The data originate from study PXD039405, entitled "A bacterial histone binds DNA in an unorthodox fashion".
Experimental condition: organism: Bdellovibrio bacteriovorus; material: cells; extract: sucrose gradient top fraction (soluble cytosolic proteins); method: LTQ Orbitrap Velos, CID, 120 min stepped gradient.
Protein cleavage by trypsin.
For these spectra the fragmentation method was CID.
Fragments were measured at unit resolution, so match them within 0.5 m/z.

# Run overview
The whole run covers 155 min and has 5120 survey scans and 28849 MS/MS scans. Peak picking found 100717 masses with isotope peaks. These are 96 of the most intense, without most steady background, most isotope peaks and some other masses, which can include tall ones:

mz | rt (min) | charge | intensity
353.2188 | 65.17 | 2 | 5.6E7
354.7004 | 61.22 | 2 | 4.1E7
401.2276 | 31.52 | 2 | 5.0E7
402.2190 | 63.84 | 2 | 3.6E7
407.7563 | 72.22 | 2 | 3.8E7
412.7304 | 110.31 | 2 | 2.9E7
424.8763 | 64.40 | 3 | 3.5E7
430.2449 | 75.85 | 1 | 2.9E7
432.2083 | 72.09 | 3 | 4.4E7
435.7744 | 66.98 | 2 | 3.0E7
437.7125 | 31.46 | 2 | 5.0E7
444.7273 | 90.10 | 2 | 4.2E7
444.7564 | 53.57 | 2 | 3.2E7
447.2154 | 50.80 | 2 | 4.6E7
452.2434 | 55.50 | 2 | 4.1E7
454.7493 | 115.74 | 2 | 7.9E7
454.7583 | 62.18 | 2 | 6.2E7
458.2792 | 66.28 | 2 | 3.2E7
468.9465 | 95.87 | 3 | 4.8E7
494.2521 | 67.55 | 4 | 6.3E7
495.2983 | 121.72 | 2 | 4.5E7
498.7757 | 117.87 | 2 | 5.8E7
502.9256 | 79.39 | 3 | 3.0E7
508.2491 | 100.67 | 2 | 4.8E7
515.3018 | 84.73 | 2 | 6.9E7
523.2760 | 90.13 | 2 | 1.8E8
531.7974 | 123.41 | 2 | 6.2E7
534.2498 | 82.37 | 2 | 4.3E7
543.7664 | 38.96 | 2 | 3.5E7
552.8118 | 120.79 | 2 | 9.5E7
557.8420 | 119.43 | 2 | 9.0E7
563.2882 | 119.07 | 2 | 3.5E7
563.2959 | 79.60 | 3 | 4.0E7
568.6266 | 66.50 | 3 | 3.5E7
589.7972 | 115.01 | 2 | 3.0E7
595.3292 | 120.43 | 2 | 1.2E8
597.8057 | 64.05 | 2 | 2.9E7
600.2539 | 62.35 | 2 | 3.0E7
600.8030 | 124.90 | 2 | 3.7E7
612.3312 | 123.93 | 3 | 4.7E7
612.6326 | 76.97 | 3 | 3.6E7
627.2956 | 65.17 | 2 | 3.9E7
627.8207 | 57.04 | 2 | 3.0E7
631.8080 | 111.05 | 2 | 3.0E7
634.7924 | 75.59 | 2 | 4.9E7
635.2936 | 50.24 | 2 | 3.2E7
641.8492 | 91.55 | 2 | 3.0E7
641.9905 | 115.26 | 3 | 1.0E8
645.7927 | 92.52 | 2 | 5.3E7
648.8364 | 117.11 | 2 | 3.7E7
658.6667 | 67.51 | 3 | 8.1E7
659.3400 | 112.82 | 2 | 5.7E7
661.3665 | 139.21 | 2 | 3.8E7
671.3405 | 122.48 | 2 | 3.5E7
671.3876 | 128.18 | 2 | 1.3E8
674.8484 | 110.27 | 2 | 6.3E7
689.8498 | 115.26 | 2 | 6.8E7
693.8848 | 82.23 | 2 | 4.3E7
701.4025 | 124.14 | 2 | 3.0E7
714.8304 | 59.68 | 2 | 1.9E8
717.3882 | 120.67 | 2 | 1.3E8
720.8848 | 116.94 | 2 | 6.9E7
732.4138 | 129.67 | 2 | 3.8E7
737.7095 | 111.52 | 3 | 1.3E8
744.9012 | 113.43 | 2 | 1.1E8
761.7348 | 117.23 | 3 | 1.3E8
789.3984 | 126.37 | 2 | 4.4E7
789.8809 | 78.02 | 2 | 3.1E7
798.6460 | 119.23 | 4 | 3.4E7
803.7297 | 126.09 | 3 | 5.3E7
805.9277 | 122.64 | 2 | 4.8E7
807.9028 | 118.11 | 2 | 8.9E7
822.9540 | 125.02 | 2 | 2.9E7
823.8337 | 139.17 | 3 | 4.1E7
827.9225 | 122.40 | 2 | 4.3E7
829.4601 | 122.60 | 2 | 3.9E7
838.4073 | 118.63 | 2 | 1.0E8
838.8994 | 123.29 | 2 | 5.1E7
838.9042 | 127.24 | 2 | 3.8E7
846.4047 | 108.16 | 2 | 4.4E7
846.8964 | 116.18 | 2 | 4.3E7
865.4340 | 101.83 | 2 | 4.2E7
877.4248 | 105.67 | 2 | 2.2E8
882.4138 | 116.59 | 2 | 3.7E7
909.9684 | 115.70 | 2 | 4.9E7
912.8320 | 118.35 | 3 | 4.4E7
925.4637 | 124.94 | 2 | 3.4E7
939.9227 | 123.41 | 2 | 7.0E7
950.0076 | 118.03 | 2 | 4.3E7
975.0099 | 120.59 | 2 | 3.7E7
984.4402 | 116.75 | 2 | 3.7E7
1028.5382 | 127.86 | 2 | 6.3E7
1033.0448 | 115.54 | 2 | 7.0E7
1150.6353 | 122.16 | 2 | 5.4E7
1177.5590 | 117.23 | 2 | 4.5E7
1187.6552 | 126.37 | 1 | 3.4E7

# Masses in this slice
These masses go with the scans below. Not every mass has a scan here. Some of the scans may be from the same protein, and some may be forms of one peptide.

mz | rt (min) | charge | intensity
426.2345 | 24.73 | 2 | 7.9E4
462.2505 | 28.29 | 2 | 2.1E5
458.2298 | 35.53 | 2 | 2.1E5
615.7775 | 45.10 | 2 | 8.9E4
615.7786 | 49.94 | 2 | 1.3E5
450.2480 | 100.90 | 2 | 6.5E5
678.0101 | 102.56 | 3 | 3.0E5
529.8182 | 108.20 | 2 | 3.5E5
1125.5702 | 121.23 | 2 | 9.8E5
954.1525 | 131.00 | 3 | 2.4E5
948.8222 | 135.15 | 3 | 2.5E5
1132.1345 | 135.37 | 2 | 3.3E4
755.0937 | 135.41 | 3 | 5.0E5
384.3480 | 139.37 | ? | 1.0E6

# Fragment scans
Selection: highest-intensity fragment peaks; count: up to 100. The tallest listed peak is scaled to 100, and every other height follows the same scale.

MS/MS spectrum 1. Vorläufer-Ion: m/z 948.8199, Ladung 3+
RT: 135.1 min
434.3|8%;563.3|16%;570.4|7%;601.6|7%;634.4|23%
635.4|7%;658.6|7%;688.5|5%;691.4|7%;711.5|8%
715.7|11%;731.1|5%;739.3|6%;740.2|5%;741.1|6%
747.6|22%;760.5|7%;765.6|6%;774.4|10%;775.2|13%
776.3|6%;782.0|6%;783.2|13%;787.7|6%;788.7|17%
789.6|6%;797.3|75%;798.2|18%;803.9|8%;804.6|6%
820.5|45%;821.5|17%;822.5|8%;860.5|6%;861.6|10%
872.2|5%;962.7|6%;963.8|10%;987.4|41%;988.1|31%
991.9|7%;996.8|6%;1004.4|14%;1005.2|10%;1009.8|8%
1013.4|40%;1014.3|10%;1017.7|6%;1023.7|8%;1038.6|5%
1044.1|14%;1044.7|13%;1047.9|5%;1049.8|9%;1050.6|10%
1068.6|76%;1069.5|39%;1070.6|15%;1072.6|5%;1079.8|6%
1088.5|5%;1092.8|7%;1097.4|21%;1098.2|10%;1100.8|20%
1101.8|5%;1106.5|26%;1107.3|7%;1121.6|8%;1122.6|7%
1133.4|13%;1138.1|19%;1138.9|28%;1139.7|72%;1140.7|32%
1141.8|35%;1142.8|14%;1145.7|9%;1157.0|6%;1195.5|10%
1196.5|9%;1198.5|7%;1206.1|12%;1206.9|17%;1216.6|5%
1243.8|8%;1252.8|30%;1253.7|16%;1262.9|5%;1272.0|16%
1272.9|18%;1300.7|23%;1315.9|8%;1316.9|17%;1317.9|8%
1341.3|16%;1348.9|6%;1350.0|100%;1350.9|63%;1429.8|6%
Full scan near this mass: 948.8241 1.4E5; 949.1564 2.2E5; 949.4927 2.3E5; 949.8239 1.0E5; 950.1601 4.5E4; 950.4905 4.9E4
Fragment assignments:
434.3: y4
563.3: y5
634.4: y6
820.5: y7
1068.6: y9
1139.7: y10
1252.8: y11
765.6: y13^2
1138.1: y20^2
1316.9: y23^2
570.4: b5
1017.7: b9
1145.7: b10
1315.9: b12
658.6: b12^2
1429.8: b13
715.7: b13^2
797.3: b14^2
962.7: b17^2
1013.4: b18^2
1106.5: b19^2
1141.8: b20^2
1206.1: b21^2
1272.0: b22^2
1350.0: b24^2
1050.6: y9-H2O
1121.6: y10-H2O
1023.7: y18-H2O^2
635.4: y6+i
821.5: y7+i
1069.5: y9+i
1140.7: y10+i
1253.7: y11+i
Hits:
1. VLELDPNHVQGLNYLAFTWAEMGVK (very strong)

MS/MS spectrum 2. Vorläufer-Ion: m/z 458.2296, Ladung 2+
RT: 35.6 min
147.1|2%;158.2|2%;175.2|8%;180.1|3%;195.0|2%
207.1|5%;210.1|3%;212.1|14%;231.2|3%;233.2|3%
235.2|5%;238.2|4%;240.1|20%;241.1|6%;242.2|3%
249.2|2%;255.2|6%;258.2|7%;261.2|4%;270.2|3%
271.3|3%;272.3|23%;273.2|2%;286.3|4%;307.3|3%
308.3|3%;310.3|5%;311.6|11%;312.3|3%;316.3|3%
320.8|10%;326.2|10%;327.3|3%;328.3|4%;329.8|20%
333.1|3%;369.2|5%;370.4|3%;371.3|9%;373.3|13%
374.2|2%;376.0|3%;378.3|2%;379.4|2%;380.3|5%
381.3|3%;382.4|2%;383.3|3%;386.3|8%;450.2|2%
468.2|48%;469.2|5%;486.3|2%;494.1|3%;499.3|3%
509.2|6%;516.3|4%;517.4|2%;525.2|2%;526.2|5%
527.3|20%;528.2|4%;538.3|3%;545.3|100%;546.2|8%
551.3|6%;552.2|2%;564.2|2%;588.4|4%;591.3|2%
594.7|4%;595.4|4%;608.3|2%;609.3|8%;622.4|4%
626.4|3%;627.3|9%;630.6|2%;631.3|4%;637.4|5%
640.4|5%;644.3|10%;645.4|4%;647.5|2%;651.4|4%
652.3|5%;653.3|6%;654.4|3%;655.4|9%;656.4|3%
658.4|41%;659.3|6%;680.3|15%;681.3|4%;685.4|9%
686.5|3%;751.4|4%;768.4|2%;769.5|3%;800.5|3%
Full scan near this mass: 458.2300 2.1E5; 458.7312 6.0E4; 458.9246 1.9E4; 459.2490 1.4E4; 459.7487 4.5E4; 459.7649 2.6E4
Fragment assignments:
175.2: y1
272.3: y2
373.3: y3
545.3: y5
658.4: y6
329.8: y6^2
258.2: b2
371.3: b3
486.3: b4
644.3: b6
158.2: y1-NH3
255.2: y2-NH3
527.3: y5-H2O
640.4: y6-H2O
320.8: y6-H2O^2
769.5: y7-H2O
240.1: b2-H2O
468.2: b4-H2O
526.2: b5-NH3
626.4: b6-H2O
627.3: b6-NH3
374.2: y3+i
546.2: y5+i
645.4: b6+i
659.3: y6+i
Hits:
1. QELN[Deamidated]GTPR (very strong)

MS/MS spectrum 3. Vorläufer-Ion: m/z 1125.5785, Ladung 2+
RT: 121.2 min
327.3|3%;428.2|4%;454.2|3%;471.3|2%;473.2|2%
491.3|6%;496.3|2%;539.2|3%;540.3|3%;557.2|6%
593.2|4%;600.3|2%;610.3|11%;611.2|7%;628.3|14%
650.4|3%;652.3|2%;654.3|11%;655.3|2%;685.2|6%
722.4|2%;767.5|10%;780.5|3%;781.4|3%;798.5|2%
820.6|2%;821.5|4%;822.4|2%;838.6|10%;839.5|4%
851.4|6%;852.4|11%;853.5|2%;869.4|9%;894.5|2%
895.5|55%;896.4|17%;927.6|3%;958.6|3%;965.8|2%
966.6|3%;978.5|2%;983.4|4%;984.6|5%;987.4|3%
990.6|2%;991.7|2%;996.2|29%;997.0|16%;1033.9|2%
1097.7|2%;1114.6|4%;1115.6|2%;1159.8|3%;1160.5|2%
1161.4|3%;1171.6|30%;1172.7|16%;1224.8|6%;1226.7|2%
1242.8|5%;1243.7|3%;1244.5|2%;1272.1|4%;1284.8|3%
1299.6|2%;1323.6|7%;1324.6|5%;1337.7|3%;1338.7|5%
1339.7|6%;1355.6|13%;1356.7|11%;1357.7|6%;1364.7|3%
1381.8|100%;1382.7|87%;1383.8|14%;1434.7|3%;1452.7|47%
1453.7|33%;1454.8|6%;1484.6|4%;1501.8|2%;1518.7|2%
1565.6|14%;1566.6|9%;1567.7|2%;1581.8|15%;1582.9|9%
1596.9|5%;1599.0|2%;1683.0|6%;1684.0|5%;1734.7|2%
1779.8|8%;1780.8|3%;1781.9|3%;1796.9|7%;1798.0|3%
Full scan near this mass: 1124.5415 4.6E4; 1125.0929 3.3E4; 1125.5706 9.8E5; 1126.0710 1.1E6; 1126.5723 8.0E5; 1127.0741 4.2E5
Fragment assignments:
491.3: y4
654.3: y5
767.5: y6
838.6: y7
895.5: y8
1171.6: y10
1284.8: y11
1381.8: y12
1452.7: y13
1581.8: y14
1683.0: y15
1796.9: y16
454.2: b4
869.4: b8
966.6: b9
1355.6: b12
1596.9: b15
473.2: y4-H2O
821.5: y7-NH3
1364.7: y12-NH3
1434.7: y13-H2O
1779.8: y16-NH3
996.2: y18-H2O^2
652.3: b6-NH3
780.5: b7-H2O
851.4: b8-H2O
852.4: b8-NH3
1337.7: b12-H2O
1338.7: b12-NH3
655.3: y5+i
822.4: y7-NH3+i
839.5: y7+i
853.5: b8-NH3+i
896.4: y8+i
1172.7: y10+i
1356.7: b12+i
1382.7: y12+i
1453.7: y13+i
1582.9: y14+i
1684.0: y15+i
1780.8: y16-NH3+i
1798.0: y16+i
Hits:
1. LQPDNTEAPLYIGALYSEQK (strong)

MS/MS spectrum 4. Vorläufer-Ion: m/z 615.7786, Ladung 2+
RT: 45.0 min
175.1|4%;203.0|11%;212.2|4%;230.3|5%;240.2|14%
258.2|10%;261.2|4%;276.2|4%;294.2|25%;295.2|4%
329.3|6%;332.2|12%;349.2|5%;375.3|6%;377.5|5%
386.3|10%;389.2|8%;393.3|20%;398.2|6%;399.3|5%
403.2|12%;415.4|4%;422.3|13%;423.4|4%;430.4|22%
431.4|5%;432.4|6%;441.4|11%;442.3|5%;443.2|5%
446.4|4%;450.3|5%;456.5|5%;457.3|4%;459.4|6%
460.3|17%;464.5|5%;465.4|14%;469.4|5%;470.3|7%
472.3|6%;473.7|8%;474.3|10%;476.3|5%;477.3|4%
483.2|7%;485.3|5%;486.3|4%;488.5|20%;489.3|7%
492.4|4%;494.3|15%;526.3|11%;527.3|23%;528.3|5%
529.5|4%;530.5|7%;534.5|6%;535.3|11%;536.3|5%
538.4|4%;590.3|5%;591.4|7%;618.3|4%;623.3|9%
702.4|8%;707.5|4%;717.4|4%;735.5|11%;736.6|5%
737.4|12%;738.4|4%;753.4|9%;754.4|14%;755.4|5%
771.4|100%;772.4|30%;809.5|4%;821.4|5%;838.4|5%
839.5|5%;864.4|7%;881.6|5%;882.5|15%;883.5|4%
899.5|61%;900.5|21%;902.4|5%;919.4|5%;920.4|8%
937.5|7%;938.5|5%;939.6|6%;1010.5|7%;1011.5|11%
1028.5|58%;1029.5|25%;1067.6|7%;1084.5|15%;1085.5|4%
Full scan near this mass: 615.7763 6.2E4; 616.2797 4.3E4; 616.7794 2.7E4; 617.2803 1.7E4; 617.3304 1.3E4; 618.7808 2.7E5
Fragment assignments:
294.2: y2
393.3: y3
494.3: y4
771.4: y6
386.3: y6^2
899.5: y7
1028.5: y8
203.0: b2
332.2: b3
460.3: b4
623.3: b5
737.4: b6
838.4: b7
937.5: b8
1084.5: b9
276.2: y2-H2O
375.3: y3-H2O
476.3: y4-H2O
590.3: y5-H2O
591.4: y5-NH3
753.4: y6-H2O
754.4: y6-NH3
882.5: y7-NH3
441.4: y7-H2O^2
1010.5: y8-H2O
1011.5: y8-NH3
821.4: b7-NH3
919.4: b8-H2O
920.4: b8-NH3
175.1: a2
738.4: b6+i
755.4: y6-NH3+i
772.4: y6+i
883.5: y7-NH3+i
900.5: y7+i
938.5: b8+i
1029.5: y8+i
1085.5: b9+i
Hits:
1. AMEQYNTVM[Oxidation]K (very strong)

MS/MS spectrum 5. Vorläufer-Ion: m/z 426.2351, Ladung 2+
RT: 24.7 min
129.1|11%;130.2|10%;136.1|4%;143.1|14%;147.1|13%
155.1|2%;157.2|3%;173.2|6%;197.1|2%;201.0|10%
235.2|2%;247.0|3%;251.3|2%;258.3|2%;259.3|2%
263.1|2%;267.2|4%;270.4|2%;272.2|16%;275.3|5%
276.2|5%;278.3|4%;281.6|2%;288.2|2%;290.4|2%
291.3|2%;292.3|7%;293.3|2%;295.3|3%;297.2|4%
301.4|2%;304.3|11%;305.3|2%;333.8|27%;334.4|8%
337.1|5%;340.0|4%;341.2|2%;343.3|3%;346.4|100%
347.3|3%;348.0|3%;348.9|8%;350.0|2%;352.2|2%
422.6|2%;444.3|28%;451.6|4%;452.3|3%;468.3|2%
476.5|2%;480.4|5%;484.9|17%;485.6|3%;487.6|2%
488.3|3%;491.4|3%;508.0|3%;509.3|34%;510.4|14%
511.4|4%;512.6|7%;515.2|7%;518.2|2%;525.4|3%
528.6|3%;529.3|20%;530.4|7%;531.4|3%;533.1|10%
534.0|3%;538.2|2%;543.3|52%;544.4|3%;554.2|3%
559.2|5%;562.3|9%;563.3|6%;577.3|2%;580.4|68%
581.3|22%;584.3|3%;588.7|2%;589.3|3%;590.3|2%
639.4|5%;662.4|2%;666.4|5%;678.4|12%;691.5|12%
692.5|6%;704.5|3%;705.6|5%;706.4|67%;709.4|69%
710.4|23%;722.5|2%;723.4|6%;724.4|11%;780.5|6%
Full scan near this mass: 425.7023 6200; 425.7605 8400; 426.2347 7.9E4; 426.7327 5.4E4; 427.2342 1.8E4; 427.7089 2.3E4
Fragment assignments:
147.1: y1
275.3: y2
509.3: y4
580.4: y5
709.4: y6
780.5: y7
143.1: b2
272.2: b3
577.3: b6
129.1: y1-H2O
562.3: y5-H2O
691.5: y6-H2O
346.4: y6-H2O^2
559.2: b6-H2O
510.4: y4+i
581.3: y5+i
710.4: y6+i
Hits:
1. AAEASFKK (very strong)

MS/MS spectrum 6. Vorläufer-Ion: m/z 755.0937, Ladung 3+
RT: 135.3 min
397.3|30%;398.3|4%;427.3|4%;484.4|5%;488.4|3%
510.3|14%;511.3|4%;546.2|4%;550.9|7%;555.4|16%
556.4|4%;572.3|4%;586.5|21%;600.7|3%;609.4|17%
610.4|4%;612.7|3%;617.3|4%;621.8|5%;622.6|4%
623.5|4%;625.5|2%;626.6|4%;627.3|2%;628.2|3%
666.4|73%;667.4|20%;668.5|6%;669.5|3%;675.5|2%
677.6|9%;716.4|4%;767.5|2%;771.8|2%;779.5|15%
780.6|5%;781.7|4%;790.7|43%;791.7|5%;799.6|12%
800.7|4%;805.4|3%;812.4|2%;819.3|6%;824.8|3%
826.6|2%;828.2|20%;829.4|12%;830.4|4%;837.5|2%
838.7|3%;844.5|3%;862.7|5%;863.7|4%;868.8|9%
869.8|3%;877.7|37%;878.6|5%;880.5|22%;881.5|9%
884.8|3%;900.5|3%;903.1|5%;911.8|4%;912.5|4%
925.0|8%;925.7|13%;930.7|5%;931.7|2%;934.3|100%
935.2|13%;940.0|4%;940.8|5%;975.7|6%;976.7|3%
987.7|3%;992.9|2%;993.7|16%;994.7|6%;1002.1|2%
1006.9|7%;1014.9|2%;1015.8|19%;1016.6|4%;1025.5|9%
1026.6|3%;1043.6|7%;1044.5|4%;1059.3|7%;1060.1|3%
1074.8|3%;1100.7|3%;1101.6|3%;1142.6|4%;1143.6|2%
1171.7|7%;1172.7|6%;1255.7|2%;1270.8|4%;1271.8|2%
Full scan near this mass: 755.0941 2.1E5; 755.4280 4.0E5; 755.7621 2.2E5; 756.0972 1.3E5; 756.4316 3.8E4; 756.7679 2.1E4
Fragment assignments:
397.3: y3
510.3: y4
609.4: y5
666.4: y6
779.5: y7
880.5: y8
993.7: y9
427.3: b4
555.4: b5
767.5: b7
1100.7: b10
1171.7: b11
586.5: b11^2
1270.8: b12
799.6: b15^2
828.2: b16^2
877.7: b17^2
934.3: b18^2
1015.8: b19^2
790.7: b15-H2O^2
868.8: b17-H2O^2
925.0: b18-H2O^2
398.3: y3+i
511.3: y4+i
556.4: b5+i
610.4: y5+i
667.4: y6+i
780.6: y7+i
881.5: y8+i
994.7: y9+i
1172.7: b11+i
1271.8: b12+i
Hits:
1. ALELKPDFADAVLTLGVLYSK (very strong)

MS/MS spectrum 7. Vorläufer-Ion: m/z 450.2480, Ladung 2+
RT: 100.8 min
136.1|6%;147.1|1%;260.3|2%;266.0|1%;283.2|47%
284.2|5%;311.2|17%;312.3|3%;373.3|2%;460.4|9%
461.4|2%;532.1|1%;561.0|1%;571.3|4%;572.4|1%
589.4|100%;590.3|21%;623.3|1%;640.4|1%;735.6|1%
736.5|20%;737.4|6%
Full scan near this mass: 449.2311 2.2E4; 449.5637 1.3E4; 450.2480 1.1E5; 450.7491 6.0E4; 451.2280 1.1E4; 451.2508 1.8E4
Fragment assignments:
260.3: y2
373.3: y3
460.4: y4
589.4: y5
736.5: y6
311.2: b2
640.4: b5
571.3: y5-H2O
283.2: a2
461.4: y4+i
590.3: y5+i
737.4: y6+i
Hits:
1. YFESLLK (very strong)

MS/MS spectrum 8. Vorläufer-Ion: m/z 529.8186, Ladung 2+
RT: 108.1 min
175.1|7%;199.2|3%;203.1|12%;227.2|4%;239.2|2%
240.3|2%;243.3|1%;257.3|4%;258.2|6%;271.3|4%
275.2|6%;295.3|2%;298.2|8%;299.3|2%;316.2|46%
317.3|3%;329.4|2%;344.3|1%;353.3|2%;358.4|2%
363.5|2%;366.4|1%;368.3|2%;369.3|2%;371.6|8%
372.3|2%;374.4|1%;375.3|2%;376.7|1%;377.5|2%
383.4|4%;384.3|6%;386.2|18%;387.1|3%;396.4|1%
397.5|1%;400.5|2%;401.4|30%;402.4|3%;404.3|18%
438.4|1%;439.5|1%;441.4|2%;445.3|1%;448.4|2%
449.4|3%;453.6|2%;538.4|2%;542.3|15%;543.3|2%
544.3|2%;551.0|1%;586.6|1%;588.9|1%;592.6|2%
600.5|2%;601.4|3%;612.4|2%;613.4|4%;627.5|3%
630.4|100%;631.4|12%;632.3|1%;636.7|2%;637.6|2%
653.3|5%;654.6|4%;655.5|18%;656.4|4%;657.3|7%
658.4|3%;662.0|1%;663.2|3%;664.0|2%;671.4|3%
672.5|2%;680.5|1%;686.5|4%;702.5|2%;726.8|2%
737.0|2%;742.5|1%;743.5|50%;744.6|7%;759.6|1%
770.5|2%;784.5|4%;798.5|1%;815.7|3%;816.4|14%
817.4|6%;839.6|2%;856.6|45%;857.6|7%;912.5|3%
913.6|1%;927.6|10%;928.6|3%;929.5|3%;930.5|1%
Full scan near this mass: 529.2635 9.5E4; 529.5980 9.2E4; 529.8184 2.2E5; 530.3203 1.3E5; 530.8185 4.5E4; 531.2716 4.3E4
Fragment assignments:
275.2: y2
404.3: y3
630.4: y5
743.5: y6
856.6: y7
927.6: y8
203.1: b2
316.2: b3
542.3: b5
655.5: b6
784.5: b7
912.5: b8
257.3: y2-H2O
258.2: y2-NH3
386.2: y3-H2O
612.4: y5-H2O
613.4: y5-NH3
839.6: y7-NH3
298.2: b3-H2O
175.1: a2
401.4: a4
387.1: y3-H2O+i
543.3: b5+i
631.4: y5+i
656.4: b6+i
744.6: y6+i
857.6: y7+i
913.6: b8+i
928.6: y8+i
Hits:
1. MALILIEQK (very strong)

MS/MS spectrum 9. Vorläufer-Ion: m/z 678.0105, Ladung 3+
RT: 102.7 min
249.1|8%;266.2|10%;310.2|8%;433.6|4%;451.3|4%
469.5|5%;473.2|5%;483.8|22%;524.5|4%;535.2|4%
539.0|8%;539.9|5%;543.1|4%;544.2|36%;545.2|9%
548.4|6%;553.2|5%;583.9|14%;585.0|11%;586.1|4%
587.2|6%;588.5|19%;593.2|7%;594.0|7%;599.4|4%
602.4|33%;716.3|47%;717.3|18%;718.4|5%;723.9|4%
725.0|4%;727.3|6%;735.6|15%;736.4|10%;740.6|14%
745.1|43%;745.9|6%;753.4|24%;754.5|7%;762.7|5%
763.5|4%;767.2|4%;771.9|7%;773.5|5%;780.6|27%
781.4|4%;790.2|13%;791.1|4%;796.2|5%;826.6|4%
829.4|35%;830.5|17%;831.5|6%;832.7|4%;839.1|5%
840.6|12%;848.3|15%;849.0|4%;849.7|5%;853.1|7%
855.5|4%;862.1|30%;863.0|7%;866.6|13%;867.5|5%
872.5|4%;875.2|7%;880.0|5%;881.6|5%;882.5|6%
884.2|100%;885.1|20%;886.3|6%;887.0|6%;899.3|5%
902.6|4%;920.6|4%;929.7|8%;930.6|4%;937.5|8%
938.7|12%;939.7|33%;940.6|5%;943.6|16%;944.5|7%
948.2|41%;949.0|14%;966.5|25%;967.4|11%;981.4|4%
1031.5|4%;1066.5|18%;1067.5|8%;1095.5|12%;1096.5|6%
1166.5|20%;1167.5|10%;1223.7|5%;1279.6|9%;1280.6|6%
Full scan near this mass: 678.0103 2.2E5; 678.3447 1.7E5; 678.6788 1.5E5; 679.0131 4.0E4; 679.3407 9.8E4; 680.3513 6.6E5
Fragment assignments:
310.2: y2
473.2: y3
544.2: y4
716.3: y6
829.4: y7
966.5: y8
483.8: y8^2
1095.5: y9
548.4: y9^2
1166.5: y10
583.9: y10^2
1279.6: y11
740.6: y13^2
790.2: y14^2
840.6: y15^2
884.2: y16^2
948.2: y17^2
266.2: b2
553.2: b5
753.4: b7
866.6: b8
937.5: b9
1066.5: b10
602.4: b11^2
745.1: b14^2
780.6: b15^2
862.1: b16^2
943.6: b17^2
249.1: b2-NH3
545.2: y4+i
717.3: y6+i
754.5: b7+i
830.5: y7+i
867.5: b8+i
967.4: y8+i
1067.5: b10+i
1096.5: y9+i
1167.5: y10+i
1280.6: y11+i
Hits:
1. HQSTVSIIAEHLGDAYYK (very strong)

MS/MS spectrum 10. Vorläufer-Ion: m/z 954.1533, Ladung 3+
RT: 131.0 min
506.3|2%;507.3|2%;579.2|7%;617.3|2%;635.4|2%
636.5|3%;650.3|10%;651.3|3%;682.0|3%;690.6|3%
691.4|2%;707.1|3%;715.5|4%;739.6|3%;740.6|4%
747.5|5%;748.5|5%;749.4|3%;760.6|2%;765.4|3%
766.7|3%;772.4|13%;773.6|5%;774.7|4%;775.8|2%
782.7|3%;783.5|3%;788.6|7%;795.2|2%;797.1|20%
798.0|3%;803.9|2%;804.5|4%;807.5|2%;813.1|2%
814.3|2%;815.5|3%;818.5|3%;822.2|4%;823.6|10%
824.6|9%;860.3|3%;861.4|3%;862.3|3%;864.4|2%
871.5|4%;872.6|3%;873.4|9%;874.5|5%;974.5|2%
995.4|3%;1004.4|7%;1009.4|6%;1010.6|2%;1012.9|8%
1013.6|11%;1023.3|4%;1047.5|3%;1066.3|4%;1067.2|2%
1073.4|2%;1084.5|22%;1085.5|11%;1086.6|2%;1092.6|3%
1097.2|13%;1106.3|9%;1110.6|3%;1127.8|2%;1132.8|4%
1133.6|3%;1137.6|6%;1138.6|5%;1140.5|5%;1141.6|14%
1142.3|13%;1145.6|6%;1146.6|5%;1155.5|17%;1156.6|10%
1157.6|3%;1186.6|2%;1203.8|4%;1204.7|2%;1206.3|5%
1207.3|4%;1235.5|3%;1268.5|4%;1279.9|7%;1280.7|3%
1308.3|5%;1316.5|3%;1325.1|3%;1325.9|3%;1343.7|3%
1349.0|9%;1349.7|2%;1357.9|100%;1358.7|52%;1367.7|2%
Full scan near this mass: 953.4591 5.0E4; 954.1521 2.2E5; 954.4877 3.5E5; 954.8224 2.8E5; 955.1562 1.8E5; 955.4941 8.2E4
Relative to scan 1, the neutral mass is about 16.00 Da heavier. Shared peaks include scan 1's b10, b14^2, b19^2 and b20^2. Moved by the same mass, divided by the ion's charge: that scan's b24^2 to 1357.9, y5 to 579.2, y6 to 650.3, y9 to 1084.5, y10 to 1155.5.
Fragment assignments:
579.2: y5
650.3: y6
1084.5: y9
1155.5: y10
1268.5: y11
1145.6: b10
797.1: b14^2
1106.3: b19^2
1141.6: b20^2
1357.9: b24^2
1097.2: b19-H2O^2
1349.0: b24-H2O^2 or b24-NH3^2
651.3: y6+i
1085.5: y9+i
1146.6: b10+i
1156.6: y10+i
Hits:
1. VLELDPNHVQGLNYLAFTWAEM[Oxidation]GVK (very strong)

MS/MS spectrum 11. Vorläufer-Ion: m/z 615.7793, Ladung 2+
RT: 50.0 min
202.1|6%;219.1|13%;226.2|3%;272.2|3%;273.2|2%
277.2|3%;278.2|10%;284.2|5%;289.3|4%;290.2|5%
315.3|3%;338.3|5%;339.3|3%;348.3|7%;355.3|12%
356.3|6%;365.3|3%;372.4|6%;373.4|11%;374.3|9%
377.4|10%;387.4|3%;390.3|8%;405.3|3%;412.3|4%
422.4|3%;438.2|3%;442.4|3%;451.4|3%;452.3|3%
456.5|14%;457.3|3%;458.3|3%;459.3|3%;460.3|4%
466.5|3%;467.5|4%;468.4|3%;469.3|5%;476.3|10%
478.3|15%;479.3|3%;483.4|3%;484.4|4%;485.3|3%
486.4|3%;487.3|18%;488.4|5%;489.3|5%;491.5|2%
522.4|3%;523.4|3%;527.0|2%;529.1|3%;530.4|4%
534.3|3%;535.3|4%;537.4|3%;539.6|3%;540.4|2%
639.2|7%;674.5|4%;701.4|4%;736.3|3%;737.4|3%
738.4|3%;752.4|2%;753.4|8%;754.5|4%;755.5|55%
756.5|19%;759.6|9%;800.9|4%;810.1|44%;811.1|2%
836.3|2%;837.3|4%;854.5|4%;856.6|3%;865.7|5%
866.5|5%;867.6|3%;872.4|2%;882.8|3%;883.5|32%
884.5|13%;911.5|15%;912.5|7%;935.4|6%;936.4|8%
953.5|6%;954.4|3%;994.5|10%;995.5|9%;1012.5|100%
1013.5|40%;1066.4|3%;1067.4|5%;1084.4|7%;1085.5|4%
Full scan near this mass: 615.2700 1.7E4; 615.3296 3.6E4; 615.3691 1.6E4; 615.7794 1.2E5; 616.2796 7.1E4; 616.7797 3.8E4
Fragment assignments:
278.2: y2
377.4: y3
478.3: y4
755.5: y6
883.5: y7
1012.5: y8
219.1: b2
348.3: b3
476.3: b4
639.2: b5
753.4: b6
854.5: b7
953.5: b8
460.3: y4-H2O
738.4: y6-NH3
994.5: y8-H2O
459.3: b4-NH3
736.3: b6-NH3
837.3: b7-NH3
936.4: b8-NH3
1067.4: b9-NH3
479.3: y4+i
754.5: b6+i
756.5: y6+i
884.5: y7+i
954.4: b8+i
1013.5: y8+i
Hits:
1. AM[Oxidation]EQYNTVMK (very strong)

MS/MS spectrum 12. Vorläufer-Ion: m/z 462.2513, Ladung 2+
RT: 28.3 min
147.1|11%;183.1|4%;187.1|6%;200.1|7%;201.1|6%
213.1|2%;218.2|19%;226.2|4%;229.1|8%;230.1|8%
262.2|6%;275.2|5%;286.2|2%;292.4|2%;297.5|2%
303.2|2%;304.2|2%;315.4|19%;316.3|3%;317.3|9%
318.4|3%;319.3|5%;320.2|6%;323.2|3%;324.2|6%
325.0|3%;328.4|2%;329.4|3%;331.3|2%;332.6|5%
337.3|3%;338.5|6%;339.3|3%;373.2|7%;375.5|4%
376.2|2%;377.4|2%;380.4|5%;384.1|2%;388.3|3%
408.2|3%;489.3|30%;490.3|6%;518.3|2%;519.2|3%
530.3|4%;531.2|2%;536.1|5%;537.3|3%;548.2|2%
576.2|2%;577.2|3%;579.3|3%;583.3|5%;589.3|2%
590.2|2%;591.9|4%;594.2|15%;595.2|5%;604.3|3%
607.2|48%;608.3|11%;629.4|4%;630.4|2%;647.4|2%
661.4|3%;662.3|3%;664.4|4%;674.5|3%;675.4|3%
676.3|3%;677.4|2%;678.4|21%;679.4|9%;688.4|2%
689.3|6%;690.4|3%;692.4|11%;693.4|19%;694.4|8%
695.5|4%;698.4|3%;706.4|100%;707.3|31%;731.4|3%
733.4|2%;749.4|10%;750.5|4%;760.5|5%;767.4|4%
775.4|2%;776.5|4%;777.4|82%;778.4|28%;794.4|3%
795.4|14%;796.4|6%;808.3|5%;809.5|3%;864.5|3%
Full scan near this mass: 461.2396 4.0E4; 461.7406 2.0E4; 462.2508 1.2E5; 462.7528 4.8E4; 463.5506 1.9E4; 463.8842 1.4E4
Fragment assignments:
147.1: y1
218.2: y2
317.3: y3
388.3: y4
489.3: y5
604.3: y6
767.4: y7
320.2: b2
607.2: b5
706.4: b6
777.4: b7
303.2: b2-NH3
518.3: b4-H2O
519.2: b4-NH3
589.3: b5-H2O
688.4: b6-H2O
689.3: b6-NH3
678.4: a6
749.4: y7-H2O or a7
490.3: y5+i
608.3: b5+i
690.4: b6-NH3+i
707.3: b6+i
778.4: b7+i
Hits:
1. RYDTAVAK (very strong)

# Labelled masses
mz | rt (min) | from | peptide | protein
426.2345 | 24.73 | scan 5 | AAEASFKK | Uncharacterized protein (Q6MR73)
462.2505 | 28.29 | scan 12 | RYDTAVAK | Uncharacterized protein (Q6MR73)
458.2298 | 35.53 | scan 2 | QELN[Deamidated]GTPR | Uncharacterized protein (Q6MR73)
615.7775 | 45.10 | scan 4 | AMEQYNTVM[Oxidation]K | Uncharacterized protein (Q6MR73)
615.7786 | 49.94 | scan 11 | AM[Oxidation]EQYNTVMK | Uncharacterized protein (Q6MR73)
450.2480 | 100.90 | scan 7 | YFESLLK | Uncharacterized protein (Q6MR73)
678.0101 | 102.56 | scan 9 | HQSTVSIIAEHLGDAYYK | Uncharacterized protein (Q6MR73)
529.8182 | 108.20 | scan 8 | MALILIEQK | Uncharacterized protein (Q6MR73)
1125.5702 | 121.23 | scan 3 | LQPDNTEAPLYIGALYSEQK | Uncharacterized protein (Q6MR73)
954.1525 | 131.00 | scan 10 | VLELDPNHVQGLNYLAFTWAEM[Oxidation]GVK | Uncharacterized protein (Q6MR73)
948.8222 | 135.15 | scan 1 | VLELDPNHVQGLNYLAFTWAEMGVK | Uncharacterized protein (Q6MR73)
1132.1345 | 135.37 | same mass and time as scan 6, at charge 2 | ALELKPDFADAVLTLGVLYSK | Uncharacterized protein (Q6MR73)
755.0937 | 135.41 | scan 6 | ALELKPDFADAVLTLGVLYSK | Uncharacterized protein (Q6MR73)
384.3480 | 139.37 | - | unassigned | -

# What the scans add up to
- Scans 1, 2, 3, 4, 5, 6, 7, 8, 9, 10, 11 and 12: 10 peptides of Uncharacterized protein (Bd0225, Q6MR73). These scans cover residues 160-189, 197-203, 232-260, 322-338, 478-502, 550-567 and 604-611 of its 627 residues.